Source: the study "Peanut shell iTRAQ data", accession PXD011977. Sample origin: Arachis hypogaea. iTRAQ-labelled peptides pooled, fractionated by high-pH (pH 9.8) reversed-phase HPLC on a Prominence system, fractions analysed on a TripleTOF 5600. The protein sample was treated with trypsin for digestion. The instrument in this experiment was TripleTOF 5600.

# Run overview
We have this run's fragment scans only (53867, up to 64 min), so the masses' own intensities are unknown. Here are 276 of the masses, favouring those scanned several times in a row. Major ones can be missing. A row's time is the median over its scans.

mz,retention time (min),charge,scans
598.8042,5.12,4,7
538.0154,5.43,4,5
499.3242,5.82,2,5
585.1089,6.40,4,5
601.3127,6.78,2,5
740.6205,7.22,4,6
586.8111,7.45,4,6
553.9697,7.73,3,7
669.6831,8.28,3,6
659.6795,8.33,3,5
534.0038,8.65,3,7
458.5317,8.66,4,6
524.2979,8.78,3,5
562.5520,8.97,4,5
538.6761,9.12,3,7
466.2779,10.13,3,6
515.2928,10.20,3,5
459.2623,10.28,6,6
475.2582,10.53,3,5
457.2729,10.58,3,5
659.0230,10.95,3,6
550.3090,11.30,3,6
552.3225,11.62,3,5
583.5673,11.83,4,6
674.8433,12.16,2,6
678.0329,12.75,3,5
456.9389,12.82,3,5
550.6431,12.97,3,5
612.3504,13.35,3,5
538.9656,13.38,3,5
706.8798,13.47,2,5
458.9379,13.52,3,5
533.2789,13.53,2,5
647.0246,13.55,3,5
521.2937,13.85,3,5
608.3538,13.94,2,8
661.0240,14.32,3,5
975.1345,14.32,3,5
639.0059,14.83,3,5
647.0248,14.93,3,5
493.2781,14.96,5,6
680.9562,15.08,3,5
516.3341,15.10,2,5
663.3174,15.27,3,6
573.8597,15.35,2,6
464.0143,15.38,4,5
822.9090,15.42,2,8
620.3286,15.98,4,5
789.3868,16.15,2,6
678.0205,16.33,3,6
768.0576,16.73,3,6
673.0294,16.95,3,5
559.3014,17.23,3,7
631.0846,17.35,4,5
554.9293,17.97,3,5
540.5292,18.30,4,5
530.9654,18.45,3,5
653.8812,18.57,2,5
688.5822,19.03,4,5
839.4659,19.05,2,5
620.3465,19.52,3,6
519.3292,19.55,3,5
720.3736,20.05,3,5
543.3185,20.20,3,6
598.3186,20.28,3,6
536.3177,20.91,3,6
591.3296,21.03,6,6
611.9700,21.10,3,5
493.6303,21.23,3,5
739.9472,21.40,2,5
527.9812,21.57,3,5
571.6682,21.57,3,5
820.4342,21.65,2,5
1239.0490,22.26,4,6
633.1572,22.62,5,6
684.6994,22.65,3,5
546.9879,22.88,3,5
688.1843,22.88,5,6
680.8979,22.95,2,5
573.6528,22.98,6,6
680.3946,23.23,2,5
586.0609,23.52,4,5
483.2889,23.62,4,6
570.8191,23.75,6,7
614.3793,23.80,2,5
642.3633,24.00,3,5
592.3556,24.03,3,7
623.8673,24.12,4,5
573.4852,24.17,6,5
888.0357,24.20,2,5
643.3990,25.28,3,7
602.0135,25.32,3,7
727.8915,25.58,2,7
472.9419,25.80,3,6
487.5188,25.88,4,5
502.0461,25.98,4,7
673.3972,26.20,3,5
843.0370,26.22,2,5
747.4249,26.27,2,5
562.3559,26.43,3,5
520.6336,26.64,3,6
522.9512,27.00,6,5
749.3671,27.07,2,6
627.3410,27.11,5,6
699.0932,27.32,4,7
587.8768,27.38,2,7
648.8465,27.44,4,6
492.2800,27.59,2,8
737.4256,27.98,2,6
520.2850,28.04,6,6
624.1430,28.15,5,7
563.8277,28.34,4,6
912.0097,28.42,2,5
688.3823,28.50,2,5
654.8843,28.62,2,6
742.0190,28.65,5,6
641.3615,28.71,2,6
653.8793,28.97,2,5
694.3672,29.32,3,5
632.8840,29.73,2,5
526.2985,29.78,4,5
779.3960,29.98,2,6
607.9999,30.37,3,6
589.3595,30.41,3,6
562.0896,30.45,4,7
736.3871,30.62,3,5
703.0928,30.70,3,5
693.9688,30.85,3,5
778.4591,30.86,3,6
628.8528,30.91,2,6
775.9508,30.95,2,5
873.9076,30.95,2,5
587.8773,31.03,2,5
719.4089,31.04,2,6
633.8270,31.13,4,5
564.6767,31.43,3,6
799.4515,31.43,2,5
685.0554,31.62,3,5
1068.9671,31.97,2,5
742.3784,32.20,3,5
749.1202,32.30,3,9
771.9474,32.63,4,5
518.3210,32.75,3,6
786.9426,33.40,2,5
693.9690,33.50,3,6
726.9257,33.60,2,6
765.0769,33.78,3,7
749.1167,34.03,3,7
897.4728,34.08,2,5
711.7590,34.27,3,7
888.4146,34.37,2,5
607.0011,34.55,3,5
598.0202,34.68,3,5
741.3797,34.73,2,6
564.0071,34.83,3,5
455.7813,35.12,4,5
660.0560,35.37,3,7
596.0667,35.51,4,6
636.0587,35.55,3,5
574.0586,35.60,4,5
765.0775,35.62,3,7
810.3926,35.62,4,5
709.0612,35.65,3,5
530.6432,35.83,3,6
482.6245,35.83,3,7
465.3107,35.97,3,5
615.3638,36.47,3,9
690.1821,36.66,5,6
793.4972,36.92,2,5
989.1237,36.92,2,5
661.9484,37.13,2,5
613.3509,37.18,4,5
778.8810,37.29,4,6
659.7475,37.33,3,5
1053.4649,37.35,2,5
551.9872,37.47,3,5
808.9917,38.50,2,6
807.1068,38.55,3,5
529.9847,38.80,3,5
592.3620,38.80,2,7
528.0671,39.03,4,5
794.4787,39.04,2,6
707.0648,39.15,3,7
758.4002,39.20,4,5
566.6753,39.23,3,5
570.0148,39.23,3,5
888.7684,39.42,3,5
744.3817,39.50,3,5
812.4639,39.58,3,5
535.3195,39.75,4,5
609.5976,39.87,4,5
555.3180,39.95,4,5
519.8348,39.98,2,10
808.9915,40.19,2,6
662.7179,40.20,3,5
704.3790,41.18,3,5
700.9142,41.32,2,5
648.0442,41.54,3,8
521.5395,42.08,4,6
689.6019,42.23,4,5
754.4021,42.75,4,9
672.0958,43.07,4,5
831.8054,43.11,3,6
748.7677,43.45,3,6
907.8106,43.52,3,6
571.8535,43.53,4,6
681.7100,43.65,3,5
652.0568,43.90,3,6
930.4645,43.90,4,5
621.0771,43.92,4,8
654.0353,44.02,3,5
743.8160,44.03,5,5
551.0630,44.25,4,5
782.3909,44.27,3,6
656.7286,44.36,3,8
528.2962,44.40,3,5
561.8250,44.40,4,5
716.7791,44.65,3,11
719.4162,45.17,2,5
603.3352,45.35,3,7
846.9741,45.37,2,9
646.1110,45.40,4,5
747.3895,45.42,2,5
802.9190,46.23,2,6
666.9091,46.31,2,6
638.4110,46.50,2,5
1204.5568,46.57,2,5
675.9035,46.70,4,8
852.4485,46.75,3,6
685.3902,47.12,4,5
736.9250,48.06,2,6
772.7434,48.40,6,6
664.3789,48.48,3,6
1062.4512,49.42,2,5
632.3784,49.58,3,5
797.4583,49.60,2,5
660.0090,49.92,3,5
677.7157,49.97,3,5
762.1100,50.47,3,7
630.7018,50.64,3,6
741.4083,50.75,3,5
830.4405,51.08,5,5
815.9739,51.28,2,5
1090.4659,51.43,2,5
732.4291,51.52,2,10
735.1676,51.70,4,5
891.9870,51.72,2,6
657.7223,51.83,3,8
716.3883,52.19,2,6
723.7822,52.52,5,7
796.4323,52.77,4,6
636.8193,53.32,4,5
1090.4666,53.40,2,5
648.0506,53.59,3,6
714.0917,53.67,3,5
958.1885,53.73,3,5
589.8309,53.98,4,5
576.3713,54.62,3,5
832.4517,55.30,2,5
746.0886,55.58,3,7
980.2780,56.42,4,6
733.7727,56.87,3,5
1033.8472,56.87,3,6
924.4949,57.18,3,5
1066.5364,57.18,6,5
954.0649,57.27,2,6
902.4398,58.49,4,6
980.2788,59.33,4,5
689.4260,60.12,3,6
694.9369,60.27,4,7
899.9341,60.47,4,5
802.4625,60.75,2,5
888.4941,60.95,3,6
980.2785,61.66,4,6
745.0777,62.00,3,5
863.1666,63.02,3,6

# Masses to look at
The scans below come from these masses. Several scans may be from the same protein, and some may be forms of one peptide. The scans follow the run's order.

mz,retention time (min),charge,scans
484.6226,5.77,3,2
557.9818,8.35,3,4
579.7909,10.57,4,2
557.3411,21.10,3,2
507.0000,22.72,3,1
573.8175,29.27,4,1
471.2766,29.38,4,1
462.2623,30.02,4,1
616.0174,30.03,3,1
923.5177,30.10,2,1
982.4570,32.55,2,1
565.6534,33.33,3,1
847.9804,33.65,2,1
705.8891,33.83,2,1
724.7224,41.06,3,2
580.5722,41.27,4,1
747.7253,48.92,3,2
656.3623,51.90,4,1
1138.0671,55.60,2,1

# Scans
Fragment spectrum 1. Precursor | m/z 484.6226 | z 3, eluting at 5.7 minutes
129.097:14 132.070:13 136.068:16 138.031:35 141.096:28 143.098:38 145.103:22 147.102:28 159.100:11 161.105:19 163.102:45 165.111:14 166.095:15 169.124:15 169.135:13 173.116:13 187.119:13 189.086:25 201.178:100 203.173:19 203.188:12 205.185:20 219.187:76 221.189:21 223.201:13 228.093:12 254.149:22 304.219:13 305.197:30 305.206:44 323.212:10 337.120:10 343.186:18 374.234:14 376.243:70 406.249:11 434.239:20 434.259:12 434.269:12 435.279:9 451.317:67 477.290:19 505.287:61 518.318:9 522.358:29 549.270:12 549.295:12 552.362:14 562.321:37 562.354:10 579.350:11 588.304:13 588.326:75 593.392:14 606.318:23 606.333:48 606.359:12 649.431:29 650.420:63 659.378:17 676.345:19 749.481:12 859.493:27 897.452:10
Annotation: 451.317 (y1); 522.358 (y2); 593.392 (y3); 650.420 (y4); 749.481 (y5); 376.243 (b1); 505.287 (b2); 606.333 (b3); 859.493 (b6); 588.326 (b3-H2O); 477.290 (a2); 254.149 (internal PVG)
Best match: [+304.2054]-AETPVGAAK[+304.2054]
Est. probability: 99%
Protein: Phosphoribulokinase (Ahy_Scaffold1g107368, A0A444WVJ5)

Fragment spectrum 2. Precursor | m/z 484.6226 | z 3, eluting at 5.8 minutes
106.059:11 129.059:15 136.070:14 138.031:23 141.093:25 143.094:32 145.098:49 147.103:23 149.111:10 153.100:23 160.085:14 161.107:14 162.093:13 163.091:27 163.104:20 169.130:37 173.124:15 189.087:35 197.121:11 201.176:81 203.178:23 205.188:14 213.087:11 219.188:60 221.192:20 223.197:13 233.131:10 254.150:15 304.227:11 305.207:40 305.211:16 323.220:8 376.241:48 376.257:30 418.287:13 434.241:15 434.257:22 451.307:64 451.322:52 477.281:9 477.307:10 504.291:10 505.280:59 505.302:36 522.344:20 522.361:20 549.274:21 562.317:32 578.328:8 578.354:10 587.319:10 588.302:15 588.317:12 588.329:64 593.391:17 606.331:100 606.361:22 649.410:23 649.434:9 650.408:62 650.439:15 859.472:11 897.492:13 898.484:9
The same precursor as scan 1 and at about the same time. The peaks in common include scan 1's b3, y1, y2, y3 and y4.
Annotation: 451.322 (y1); 522.361 (y2); 593.391 (y3); 650.408 (y4); 505.302 (b2); 606.331 (b3); 859.472 (b6); 588.329 (b3-H2O); 578.354 (a3); 254.150 (internal PVG); 305.211 (tag ion)
Best match: [+304.2054]-AETPVGAAK[+304.2054]
Est. probability: 99%
Protein: Phosphoribulokinase (Ahy_Scaffold1g107368, A0A444WVJ5)

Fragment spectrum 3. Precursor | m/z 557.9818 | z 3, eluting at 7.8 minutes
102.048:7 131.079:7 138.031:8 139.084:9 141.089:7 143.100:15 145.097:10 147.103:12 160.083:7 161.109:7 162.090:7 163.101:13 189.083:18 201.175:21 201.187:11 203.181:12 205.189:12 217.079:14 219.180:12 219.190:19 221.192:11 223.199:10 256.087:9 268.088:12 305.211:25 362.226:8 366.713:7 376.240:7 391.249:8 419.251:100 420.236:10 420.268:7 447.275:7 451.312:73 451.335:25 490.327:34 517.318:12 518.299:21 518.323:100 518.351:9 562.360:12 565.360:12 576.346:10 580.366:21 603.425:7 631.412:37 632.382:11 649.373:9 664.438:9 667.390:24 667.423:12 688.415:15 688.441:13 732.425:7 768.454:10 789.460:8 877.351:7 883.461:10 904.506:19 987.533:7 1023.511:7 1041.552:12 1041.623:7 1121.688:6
Annotation: 451.312 (y1); 580.366 (y2); 667.390 (y3); 768.454 (y4); 883.461 (y5); 1041.552 (y7); 419.251 (b1); 518.323 (b2); 631.412 (b3); 688.441 (b4); 904.506 (b6); 562.360 (y2-H2O); 649.373 (y3-H2O); 1023.511 (y7-H2O); 987.533 (b7-H2O); 490.327 (a2); 603.425 (a3); 305.211 (tag ion)
Best match: [+304.2054]-NVIGTDTSEK[+304.2054]
Est. probability: 99%
Protein: Methyltransferase type 11 domain-containing protein (Ahy_A06g026880, A0A445CM06)

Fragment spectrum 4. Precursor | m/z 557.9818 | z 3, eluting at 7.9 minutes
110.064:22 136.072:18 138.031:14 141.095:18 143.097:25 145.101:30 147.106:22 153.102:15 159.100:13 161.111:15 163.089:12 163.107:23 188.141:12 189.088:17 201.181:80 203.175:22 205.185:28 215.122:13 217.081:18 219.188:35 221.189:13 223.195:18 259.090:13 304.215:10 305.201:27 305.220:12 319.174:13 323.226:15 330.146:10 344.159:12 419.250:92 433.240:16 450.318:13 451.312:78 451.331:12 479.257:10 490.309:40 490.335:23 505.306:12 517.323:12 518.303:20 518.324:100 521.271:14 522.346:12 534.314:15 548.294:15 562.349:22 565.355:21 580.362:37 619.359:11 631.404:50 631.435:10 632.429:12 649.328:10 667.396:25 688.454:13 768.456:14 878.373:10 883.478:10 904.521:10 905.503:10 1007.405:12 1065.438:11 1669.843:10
The same precursor as scan 3 and at about the same time. Recurring here: that scan's b1, b2, b3, b6, y1, y2, y3 and y5.
Annotation: 451.312 (y1); 580.362 (y2); 667.396 (y3); 883.478 (y5); 521.271 (y7^2); 419.250 (b1); 518.324 (b2); 631.404 (b3); 904.521 (b6); 562.349 (y2-H2O); 433.240 (y5-H2O^2); 490.335 (a2)
Best match: [+304.2054]-NVIGTDTSEK[+304.2054]
Est. probability: 99%
Protein: Methyltransferase type 11 domain-containing protein (Ahy_A06g026880, A0A445CM06)

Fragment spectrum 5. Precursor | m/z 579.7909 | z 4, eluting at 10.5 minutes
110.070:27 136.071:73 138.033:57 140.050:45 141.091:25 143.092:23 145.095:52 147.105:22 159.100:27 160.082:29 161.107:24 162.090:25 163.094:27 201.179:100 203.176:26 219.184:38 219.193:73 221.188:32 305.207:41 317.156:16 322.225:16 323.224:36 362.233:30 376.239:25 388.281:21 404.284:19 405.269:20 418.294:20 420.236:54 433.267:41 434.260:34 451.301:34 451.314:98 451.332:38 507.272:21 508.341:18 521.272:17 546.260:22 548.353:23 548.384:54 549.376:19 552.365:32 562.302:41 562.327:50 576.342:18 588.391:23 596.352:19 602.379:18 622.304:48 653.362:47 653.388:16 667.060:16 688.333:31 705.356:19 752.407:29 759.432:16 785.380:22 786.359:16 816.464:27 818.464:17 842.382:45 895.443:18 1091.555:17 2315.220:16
Annotation: 451.314 (y1); 816.464 (y4); 420.236 (b1); 507.272 (b2); 622.304 (b3); 842.382 (b5); 110.070 (Imm-H)
Best match: [+304.2054]-DSDYGVGGATTGDPMHK[+304.2054]
Est. probability: 90%
Protein: Late embryogenesis abundant protein group 9 protein (LEA9-1, E5FHZ7)

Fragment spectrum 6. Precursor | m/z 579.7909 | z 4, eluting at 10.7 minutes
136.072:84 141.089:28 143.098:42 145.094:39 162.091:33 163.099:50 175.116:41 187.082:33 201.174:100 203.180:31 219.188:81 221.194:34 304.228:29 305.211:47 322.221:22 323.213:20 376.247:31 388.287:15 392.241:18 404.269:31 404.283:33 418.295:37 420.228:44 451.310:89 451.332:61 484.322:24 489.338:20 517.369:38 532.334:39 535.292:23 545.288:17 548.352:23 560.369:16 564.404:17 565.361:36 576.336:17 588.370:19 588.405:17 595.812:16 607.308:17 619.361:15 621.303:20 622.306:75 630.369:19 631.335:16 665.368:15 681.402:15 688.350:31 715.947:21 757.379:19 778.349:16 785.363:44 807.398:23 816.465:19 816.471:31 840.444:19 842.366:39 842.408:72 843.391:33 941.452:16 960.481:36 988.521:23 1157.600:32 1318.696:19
Annotation: 816.471 (y4); 988.521 (y6); 545.288 (y7^2); 595.812 (y8^2); 631.335 (y9^2); 688.350 (y11^2); 622.306 (b3); 785.363 (b4); 941.452 (b6); 392.241 (a1); 305.211 (tag ion)
Best match: [+304.2054]-DSDYGVGGATTGDPMHK[+304.2054]
Est. probability: 99%
Protein: Late embryogenesis abundant protein group 9 protein (LEA9-1, E5FHZ7)

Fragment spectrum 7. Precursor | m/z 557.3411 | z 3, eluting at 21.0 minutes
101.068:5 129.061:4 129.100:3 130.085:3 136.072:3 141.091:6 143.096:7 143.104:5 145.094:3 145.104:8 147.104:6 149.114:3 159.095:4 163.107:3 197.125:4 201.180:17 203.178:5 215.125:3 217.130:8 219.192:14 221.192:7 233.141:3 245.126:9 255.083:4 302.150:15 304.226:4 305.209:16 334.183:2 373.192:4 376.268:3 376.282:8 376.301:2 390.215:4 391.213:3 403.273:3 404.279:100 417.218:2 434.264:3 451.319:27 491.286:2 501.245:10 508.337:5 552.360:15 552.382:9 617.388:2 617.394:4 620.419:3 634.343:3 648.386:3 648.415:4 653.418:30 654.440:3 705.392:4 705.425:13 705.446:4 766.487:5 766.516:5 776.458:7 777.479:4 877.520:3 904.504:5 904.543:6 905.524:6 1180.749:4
Annotation: 451.319 (y1); 552.360 (y2); 653.418 (y3); 766.487 (y4); 404.279 (b1); 705.425 (b4); 776.458 (b5); 904.504 (b6); 877.520 (y5-NH3); 376.282 (a1); 620.419 (a3); 217.130 (internal PF-CO); 245.126 (internal PF); 302.150 (internal PFG); 501.245 (internal PFGAQ); 305.209 (tag ion)
Best match: [+304.2054]-VPFGAQITTK[+304.2054]
Est. probability: 99%
Protein: Protein TIC110 (Ahy_B07g087254, A0A444YBN6)

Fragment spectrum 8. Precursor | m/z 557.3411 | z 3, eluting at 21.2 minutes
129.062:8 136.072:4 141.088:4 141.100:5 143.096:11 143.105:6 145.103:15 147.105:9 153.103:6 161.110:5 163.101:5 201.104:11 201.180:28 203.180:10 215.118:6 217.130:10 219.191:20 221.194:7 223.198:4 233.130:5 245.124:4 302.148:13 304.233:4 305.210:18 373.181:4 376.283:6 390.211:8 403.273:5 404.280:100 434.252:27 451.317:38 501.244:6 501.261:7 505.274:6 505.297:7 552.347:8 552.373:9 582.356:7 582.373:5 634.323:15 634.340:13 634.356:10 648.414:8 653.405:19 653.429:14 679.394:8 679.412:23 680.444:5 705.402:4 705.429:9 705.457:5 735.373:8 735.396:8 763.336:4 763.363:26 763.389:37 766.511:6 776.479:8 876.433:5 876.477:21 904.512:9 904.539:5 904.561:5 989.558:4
The same precursor as scan 7 and at about the same time. The peaks in common include that scan's b1, b4, b6, y1, y2 and y3.
Annotation: 451.317 (y1); 552.373 (y2); 653.405 (y3); 766.511 (y4); 404.280 (b1); 648.414 (b3); 705.429 (b4); 904.512 (b6); 376.283 (a1); 302.148 (internal PFG); 501.244 (internal PFGAQ)
Best match: [+304.2054]-VPFGAQITTK[+304.2054]
Est. probability: 99%
Protein: Protein TIC110 (Ahy_B07g087254, A0A444YBN6)

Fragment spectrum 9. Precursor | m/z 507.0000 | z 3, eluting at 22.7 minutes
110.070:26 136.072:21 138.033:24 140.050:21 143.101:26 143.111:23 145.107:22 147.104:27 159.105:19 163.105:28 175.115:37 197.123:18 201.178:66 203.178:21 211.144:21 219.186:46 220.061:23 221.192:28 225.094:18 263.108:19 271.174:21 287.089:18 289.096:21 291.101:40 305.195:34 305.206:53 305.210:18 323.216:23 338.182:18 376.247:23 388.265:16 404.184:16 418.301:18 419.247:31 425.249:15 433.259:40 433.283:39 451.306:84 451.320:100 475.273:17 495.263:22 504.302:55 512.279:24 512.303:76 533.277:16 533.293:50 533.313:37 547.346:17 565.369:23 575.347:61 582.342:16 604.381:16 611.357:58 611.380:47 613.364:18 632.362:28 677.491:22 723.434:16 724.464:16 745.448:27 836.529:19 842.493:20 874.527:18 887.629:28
Annotation: 451.320 (y1); 677.491 (y3); 887.629 (y5); 419.247 (b1); 533.293 (b2); 632.362 (b3); 842.493 (b5); 604.381 (a3); 305.210 (tag ion)
Best match: [+304.2054]-NNVPLLLK[+304.2054]
Est. probability: 95%
Protein: Ketose-bisphosphate aldolase class-II family protein (DS421_19g645800, A0A6B9V6H0)

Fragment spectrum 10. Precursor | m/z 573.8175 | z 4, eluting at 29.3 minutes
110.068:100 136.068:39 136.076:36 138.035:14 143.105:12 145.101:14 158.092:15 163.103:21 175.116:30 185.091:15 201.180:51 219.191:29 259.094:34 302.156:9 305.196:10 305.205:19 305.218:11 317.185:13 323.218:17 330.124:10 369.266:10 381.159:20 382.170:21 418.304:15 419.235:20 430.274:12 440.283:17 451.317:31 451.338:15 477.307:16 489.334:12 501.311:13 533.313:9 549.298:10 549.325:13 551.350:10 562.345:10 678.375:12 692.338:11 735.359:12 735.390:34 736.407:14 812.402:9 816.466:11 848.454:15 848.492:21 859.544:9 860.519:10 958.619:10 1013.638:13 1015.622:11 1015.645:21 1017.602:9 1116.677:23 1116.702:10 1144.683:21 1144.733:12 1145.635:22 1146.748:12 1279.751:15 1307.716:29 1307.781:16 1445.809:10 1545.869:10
Annotation: 175.116 (y1); 549.325 (y4); 678.375 (y5); 735.390 (y6); 848.454 (y7); 859.544 (b5); 430.274 (b5^2); 958.619 (b6); 1015.622 (b7); 1144.683 (b8); 1307.716 (b9); 158.092 (y1-NH3); 501.311 (b2-NH3); 1116.677 (a8); 1279.751 (a9); 136.076 (Imm-Y); 305.218 (tag ion)
Best match: [+304.2054]-GRLEVVGEYHLGEFINR
Est. probability: 99%
Protein: DNA damage-binding protein 1 (Ahy_A03g012983, A0A445DUK9)

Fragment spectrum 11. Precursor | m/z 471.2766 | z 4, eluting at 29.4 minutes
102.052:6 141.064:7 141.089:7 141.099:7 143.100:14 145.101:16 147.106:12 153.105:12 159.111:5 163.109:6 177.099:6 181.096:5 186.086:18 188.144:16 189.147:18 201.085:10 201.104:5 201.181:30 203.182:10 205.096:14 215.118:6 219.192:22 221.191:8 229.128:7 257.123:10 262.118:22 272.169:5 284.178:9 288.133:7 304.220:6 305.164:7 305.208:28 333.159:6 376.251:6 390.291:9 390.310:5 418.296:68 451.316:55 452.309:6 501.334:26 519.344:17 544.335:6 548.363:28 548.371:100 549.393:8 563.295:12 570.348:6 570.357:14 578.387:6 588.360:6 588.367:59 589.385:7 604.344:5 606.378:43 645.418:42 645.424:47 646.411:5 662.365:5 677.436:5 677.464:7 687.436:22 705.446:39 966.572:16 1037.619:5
Annotation: 451.316 (y1); 548.371 (y2); 645.424 (y3); 418.296 (b1); 519.344 (b2); 606.378 (b3); 705.446 (b4); 501.334 (b2-H2O); 588.367 (b3-H2O); 687.436 (b4-H2O); 578.387 (a3); 186.086 (internal GGA); 201.085 (internal AE); 205.096 (internal FG); 257.123 (internal GGAA); 262.118 (internal FGG)
Best match: [+304.2054]-LTSVFGGAAEPPK[+304.2054]
Est. probability: 99%
Protein: Phosphoribulokinase (Ahy_Scaffold1g107368, A0A444WVJ5)

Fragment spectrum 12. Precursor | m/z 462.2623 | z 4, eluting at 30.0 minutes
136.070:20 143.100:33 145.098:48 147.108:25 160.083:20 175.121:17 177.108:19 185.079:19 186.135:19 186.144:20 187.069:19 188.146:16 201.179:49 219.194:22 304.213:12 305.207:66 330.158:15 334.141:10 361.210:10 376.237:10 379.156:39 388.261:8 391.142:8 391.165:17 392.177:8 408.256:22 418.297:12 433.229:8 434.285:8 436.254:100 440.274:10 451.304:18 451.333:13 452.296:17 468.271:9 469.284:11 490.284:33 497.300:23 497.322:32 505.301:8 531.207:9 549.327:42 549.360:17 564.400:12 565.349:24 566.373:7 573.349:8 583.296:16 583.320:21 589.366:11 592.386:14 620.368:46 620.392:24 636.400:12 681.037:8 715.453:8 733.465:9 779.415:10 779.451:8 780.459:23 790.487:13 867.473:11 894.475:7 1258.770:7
Annotation: 636.400 (y3); 780.459 (y5); 436.254 (b1); 549.327 (b2); 620.368 (b3); 733.465 (b4); 790.487 (b5); 434.285 (y1-NH3); 715.453 (b4-H2O); 408.256 (a1); 592.386 (a3); 334.141 (internal GFE); 391.165 (internal GFEG)
Best match: [+304.2054]-MIALGFEGSANK[+304.2054]
Est. probability: 99%
Protein: N(6)-L-threonylcarbamoyladenine synthase (Ahy_A03g014793, A0A445DYR2)

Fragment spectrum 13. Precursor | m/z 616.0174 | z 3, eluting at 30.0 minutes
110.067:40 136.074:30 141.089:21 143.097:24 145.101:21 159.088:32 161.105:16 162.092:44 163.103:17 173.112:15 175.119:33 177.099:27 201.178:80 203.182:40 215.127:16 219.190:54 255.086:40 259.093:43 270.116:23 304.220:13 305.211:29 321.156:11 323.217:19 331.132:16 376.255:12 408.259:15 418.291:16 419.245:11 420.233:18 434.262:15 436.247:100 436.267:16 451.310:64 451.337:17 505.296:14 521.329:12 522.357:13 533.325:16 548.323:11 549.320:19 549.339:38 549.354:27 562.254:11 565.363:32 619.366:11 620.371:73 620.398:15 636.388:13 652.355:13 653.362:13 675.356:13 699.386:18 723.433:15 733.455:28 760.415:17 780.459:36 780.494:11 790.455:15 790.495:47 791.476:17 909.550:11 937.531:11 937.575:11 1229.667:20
Same neutral mass as scan 12, in a different charge state and at about the same time. Shared peaks include that scan's b1, b2, b3, b4, b5, y3 and y5.
Annotation: 451.310 (y1); 565.363 (y2); 636.388 (y3); 723.433 (y4); 780.459 (y5); 436.247 (b1); 549.339 (b2); 620.371 (b3); 733.455 (b4); 790.495 (b5); 937.531 (b6); 619.366 (y3-NH3); 408.259 (a1); 909.550 (a6); 305.211 (tag ion)
Best match: [+304.2054]-MIALGFEGSANK[+304.2054]
Est. probability: 99%
Protein: N(6)-L-threonylcarbamoyladenine synthase (Ahy_A03g014793, A0A445DYR2)

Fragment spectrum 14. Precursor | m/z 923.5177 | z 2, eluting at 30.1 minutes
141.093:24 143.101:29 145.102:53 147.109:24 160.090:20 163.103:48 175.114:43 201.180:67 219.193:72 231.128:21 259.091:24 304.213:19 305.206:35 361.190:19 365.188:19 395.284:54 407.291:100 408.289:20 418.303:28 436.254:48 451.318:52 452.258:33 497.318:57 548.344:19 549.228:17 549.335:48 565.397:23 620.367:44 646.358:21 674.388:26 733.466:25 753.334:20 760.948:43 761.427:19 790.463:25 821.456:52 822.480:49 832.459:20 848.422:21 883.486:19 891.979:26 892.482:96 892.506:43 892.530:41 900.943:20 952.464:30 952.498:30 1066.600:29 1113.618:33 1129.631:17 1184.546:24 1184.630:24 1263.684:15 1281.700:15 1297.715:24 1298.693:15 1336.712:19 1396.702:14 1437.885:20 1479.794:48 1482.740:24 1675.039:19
The same neutral mass as scan 12, in a different charge state and at about the same time. The peaks in common include scan 12's b1, b2, b3 and b4.
Annotation: 451.318 (y1); 1297.715 (y10); 436.254 (b1); 549.335 (b2); 620.367 (b3); 733.466 (b4); 1066.600 (b7); 1281.700 (b10); 548.344 (y2-NH3); 892.482 (y6-NH3); 1263.684 (b10-H2O)
Best match: [+304.2054]-MIALGFEGSANK[+304.2054]
Est. probability: 99%
Protein: N(6)-L-threonylcarbamoyladenine synthase (Ahy_A03g014793, A0A445DYR2)

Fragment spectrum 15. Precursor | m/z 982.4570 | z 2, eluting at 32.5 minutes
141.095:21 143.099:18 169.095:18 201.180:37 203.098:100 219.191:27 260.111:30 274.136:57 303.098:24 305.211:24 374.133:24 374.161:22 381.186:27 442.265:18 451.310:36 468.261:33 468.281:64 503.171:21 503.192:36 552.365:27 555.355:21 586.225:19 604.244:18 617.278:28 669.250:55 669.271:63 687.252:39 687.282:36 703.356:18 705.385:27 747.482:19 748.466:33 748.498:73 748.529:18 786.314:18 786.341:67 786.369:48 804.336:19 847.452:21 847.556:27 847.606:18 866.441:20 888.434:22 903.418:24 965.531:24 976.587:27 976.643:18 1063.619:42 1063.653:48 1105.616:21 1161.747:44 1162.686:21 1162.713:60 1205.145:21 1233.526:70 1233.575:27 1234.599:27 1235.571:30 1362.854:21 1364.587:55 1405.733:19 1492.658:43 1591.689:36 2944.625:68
Annotation: 274.136 (y3); 468.281 (b1); 888.434 (b5); 1233.526 (b8); 1364.587 (b9); 1591.689 (b11); 305.211 (tag ion)
Best match: [+304.2054]-YFGTDDDDMQVVAPS
Est. probability: 90%
Protein: Uridine kinase (Ahy_B07g088849, A0A444YFN3)

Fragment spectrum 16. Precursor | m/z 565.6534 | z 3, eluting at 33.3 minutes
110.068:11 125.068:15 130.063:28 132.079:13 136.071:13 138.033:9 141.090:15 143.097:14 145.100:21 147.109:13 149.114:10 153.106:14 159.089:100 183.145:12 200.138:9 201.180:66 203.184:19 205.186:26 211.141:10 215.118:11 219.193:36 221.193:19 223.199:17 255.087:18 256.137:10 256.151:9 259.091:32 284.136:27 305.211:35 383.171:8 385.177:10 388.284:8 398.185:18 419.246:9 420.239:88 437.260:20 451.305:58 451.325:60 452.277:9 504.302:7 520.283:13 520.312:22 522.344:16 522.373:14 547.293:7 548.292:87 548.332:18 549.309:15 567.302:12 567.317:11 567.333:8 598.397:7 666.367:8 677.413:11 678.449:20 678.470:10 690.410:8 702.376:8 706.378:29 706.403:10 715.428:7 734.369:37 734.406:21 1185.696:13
Annotation: 451.325 (y1); 678.449 (y3); 420.239 (b1); 548.292 (b2); 734.369 (b3); 520.312 (a2); 706.378 (a3); 159.089 (Imm-W); 305.211 (tag ion)
Best match: [+304.2054]-DQWPWNIK[+304.2054]
Est. probability: 90%
Protein: Transcription initiation factor TFIID subunit 15b (Ahy_B01g051716, A0A445AMM9)

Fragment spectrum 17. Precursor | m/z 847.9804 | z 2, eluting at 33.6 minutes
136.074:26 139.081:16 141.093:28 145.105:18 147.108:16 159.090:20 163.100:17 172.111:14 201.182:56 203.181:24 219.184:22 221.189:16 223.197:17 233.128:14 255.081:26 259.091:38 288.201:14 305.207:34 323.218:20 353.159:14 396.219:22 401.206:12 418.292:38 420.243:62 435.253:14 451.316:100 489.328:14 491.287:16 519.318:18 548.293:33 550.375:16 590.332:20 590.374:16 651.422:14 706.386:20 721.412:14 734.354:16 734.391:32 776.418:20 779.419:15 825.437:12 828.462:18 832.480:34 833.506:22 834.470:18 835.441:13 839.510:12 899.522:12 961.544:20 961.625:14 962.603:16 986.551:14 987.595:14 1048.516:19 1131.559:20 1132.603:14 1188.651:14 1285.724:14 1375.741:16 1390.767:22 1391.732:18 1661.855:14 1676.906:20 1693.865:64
Same neutral mass as scan 16, in a different charge state and at about the same time. Shared peaks include that scan's b1, b2 and y1.
Annotation: 451.316 (y1); 420.243 (b1); 548.293 (b2); 734.391 (b3); 1131.559 (b6); 706.386 (a3); 159.090 (Imm-W)
Best match: [+304.2054]-DQWPWNIK[+304.2054]
Est. probability: 95%
Protein: Transcription initiation factor TFIID subunit 15b (Ahy_B01g051716, A0A445AMM9)

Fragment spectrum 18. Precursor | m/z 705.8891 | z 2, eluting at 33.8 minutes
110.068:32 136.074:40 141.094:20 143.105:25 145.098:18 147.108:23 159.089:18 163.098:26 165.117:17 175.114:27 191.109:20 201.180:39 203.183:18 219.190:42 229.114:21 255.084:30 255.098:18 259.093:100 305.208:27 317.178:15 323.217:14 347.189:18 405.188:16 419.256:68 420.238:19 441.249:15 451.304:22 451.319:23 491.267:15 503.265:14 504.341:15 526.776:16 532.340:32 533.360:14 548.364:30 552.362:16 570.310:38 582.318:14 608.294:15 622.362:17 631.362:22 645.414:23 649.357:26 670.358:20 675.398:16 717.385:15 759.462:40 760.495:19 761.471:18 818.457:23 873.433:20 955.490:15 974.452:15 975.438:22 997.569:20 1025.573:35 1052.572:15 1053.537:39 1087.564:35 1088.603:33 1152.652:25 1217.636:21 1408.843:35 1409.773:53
Annotation: -
Best match: unidentified

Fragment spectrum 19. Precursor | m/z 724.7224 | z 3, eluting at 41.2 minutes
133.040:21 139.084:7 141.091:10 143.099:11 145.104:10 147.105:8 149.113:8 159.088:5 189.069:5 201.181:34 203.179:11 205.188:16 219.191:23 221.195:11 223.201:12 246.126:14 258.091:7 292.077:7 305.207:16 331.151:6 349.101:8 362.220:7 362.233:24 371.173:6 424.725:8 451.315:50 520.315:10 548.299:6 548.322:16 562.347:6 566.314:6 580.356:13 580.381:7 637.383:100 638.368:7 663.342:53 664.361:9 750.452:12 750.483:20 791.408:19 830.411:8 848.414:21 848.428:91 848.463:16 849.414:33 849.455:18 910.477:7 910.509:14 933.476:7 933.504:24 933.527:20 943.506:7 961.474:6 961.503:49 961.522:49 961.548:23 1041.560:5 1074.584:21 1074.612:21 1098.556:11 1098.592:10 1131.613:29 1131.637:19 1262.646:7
Annotation: 451.315 (y1); 580.356 (y2); 637.383 (y3); 750.452 (y4); 910.509 (y5); 1098.556 (y7); 362.233 (b1); 548.322 (b2); 663.342 (b3); 791.408 (b4); 848.414 (b5); 961.503 (b6); 1074.584 (b7); 1131.613 (b8); 1262.646 (b9); 562.347 (y2-H2O); 830.411 (b5-H2O); 943.506 (b6-H2O); 520.315 (a2); 933.504 (a6); 189.069 (internal GM); 292.077 (internal MC[+57.0215]); 349.101 (internal GMC[+57.0215])
Best match: [+304.2054]-GWDQGLLGMC[+57.0215]LGEK[+304.2054]
Est. probability: 99%
Protein: peptidylprolyl isomerase (Ahy_A04g019837, A0A445DGQ0)

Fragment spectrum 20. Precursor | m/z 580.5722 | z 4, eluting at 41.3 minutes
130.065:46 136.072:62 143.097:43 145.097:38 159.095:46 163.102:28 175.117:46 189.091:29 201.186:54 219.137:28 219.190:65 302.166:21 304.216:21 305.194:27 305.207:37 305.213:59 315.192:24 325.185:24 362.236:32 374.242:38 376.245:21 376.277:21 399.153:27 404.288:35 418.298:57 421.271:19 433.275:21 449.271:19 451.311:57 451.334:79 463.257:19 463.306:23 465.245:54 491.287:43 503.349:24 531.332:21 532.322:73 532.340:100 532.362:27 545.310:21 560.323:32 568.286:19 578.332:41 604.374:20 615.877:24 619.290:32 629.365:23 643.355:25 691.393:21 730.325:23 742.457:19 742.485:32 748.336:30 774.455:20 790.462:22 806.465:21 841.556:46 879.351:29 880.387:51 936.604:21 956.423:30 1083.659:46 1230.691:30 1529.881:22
Annotation: 451.311 (y1); 304.216 (y2^2); 936.604 (y5); 1083.659 (y6); 1230.691 (y7); 615.877 (y7^2); 1529.881 (y10); 491.287 (b1); 578.332 (b2); 806.465 (y4-NH3); 560.323 (b2-H2O); 463.306 (a1); 159.095 (Imm-W); 305.213 (tag ion)
Best match: [+304.2054]-WSPDGELFFITDRK[+304.2054]
Est. probability: 99%
Protein: Peptidase S9 prolyl oligopeptidase catalytic domain-containing protein (Ahy_B01g052354, A0A445APC2)

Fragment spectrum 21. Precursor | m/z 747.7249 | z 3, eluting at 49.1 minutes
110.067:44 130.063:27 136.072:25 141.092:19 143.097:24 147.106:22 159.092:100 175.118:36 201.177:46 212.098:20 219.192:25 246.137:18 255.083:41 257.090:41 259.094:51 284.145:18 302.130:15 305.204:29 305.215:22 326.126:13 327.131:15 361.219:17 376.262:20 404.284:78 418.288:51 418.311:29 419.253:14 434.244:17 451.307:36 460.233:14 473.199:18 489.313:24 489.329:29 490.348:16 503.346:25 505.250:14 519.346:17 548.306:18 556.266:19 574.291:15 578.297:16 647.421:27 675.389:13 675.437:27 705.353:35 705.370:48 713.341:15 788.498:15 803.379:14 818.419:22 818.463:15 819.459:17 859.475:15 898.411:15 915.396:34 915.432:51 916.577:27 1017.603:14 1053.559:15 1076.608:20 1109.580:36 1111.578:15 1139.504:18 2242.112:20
Annotation: 175.118 (y1); 915.432 (y7); 1139.504 (y9); 489.329 (b2); 788.498 (b4); 647.421 (a3); 159.092 (Imm-W); 305.215 (tag ion)
Best match: [+304.2054]-IAWIQWSHPNMPWDR
Est. probability: 90%
Protein: Peptidase S9 prolyl oligopeptidase catalytic domain-containing protein (Ahy_B01g052354, A0A445APC2)

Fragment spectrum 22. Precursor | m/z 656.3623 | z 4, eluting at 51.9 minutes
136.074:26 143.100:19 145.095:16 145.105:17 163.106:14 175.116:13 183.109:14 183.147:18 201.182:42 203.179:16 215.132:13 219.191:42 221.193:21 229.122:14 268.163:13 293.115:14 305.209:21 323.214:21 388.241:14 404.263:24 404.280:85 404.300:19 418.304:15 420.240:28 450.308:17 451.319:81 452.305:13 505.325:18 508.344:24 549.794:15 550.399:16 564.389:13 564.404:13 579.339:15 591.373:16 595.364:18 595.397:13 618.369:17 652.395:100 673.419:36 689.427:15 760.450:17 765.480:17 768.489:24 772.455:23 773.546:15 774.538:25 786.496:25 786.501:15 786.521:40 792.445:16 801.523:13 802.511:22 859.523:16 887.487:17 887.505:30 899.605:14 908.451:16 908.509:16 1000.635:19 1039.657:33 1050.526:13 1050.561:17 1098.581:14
Annotation: 451.319 (y1); 652.395 (y4); 765.480 (y5); 420.240 (b1)
Best match: [+304.2054]-DFGSNREIRPPHFIGGSK[+304.2054]
Est. probability: 85%
Competing matches: something else (15%)

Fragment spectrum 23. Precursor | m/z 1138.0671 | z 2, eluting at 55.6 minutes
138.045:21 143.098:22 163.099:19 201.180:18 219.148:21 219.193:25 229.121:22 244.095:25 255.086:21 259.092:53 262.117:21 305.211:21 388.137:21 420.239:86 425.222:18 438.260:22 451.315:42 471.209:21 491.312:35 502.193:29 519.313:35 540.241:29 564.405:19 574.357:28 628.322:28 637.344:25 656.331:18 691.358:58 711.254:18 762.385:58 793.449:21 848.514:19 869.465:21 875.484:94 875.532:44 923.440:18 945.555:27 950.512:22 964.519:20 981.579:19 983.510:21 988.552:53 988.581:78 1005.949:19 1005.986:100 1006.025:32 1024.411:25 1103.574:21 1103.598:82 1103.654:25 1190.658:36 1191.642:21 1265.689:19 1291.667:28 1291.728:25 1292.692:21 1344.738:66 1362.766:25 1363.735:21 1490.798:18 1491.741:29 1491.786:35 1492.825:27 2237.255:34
Annotation: 420.239 (b1); 519.313 (b2); 691.358 (b4); 762.385 (b5); 875.484 (b6); 988.552 (b7); 1103.598 (b8); 1291.667 (b10); 1491.741 (b12); 491.312 (a2); 244.095 (internal GDA); 388.137 (internal EEE); 305.211 (tag ion)
Best match: [+304.2054]-DVGDALLN[+0.9840]STAEEENFVF
Est. probability: 99%
Protein: Protein TIC110 (Ahy_B07g087254, A0A444YBN6)

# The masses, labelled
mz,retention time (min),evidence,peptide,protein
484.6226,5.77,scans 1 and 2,[+304.2054]-AETPVGAAK[+304.2054],Phosphoribulokinase (A0A444WVJ5)
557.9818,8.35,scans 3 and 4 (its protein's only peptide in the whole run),[+304.2054]-NVIGTDTSEK[+304.2054],Methyltransferase type 11 domain-containing protein (A0A445CM06) (rests on one peptide)
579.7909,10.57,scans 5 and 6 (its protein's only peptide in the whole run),[+304.2054]-DSDYGVGGATTGDPMHK[+304.2054],LEA9-1 (rests on one peptide)
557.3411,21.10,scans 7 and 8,[+304.2054]-VPFGAQITTK[+304.2054],Protein TIC110 (A0A444YBN6)
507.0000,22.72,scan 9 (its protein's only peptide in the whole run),[+304.2054]-NNVPLLLK[+304.2054],Ketose-bisphosphate aldolase class-II family protein (A0A6B9V6H0) (rests on one peptide)
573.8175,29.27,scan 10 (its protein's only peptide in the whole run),[+304.2054]-GRLEVVGEYHLGEFINR,DNA damage-binding protein 1 (A0A445DUK9) (rests on one peptide)
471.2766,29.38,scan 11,[+304.2054]-LTSVFGGAAEPPK[+304.2054],Phosphoribulokinase (A0A444WVJ5)
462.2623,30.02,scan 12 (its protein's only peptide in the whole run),[+304.2054]-MIALGFEGSANK[+304.2054],N(6)-L-threonylcarbamoyladenine synthase (A0A445DYR2) (rests on one peptide)
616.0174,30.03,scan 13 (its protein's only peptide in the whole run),[+304.2054]-MIALGFEGSANK[+304.2054],N(6)-L-threonylcarbamoyladenine synthase (A0A445DYR2) (rests on one peptide)
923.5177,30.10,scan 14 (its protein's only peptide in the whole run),[+304.2054]-MIALGFEGSANK[+304.2054],N(6)-L-threonylcarbamoyladenine synthase (A0A445DYR2) (rests on one peptide)
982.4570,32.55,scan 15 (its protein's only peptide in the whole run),[+304.2054]-YFGTDDDDMQVVAPS,Uridine kinase (A0A444YFN3) (rests on one peptide)
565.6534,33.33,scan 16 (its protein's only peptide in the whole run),[+304.2054]-DQWPWNIK[+304.2054],Transcription initiation factor TFIID subunit 15b (A0A445AMM9) (rests on one peptide)
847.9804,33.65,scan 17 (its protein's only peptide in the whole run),[+304.2054]-DQWPWNIK[+304.2054],Transcription initiation factor TFIID subunit 15b (A0A445AMM9) (rests on one peptide)
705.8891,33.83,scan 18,no label,-
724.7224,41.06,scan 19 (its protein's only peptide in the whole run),[+304.2054]-GWDQGLLGMC[+57.0215]LGEK[+304.2054],peptidylprolyl isomerase (A0A445DGQ0) (rests on one peptide)
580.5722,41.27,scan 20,[+304.2054]-WSPDGELFFITDRK[+304.2054],Peptidase S9 prolyl oligopeptidase catalytic domain-containing protein (A0A445APC2)
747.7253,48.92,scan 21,[+304.2054]-IAWIQWSHPNMPWDR,Peptidase S9 prolyl oligopeptidase catalytic domain-containing protein (A0A445APC2)
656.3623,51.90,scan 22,[+304.2054]-DFGSNREIRPPHFIGGSK[+304.2054],-
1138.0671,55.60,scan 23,[+304.2054]-DVGDALLN[+0.9840]STAEEENFVF,Protein TIC110 (A0A444YBN6)

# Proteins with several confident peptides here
- Scans 1, 2 and 11: 2 peptides of Phosphoribulokinase (Ahy_Scaffold1g107368, A0A444WVJ5). These scans cover residues 85-97 and 402-410 of its 411 residues.
- Scans 7, 8 and 23: 2 peptides of Protein TIC110 (Ahy_B07g087254, A0A444YBN6). These scans cover residues 789-798 and 1050-1067 of its 1067 residues.
- Scans 20 and 21: 2 peptides of Peptidase S9 prolyl oligopeptidase catalytic domain-containing protein (Ahy_B01g052354, A0A445APC2). These scans cover residues 266-280 and 316-329 of its 770 residues.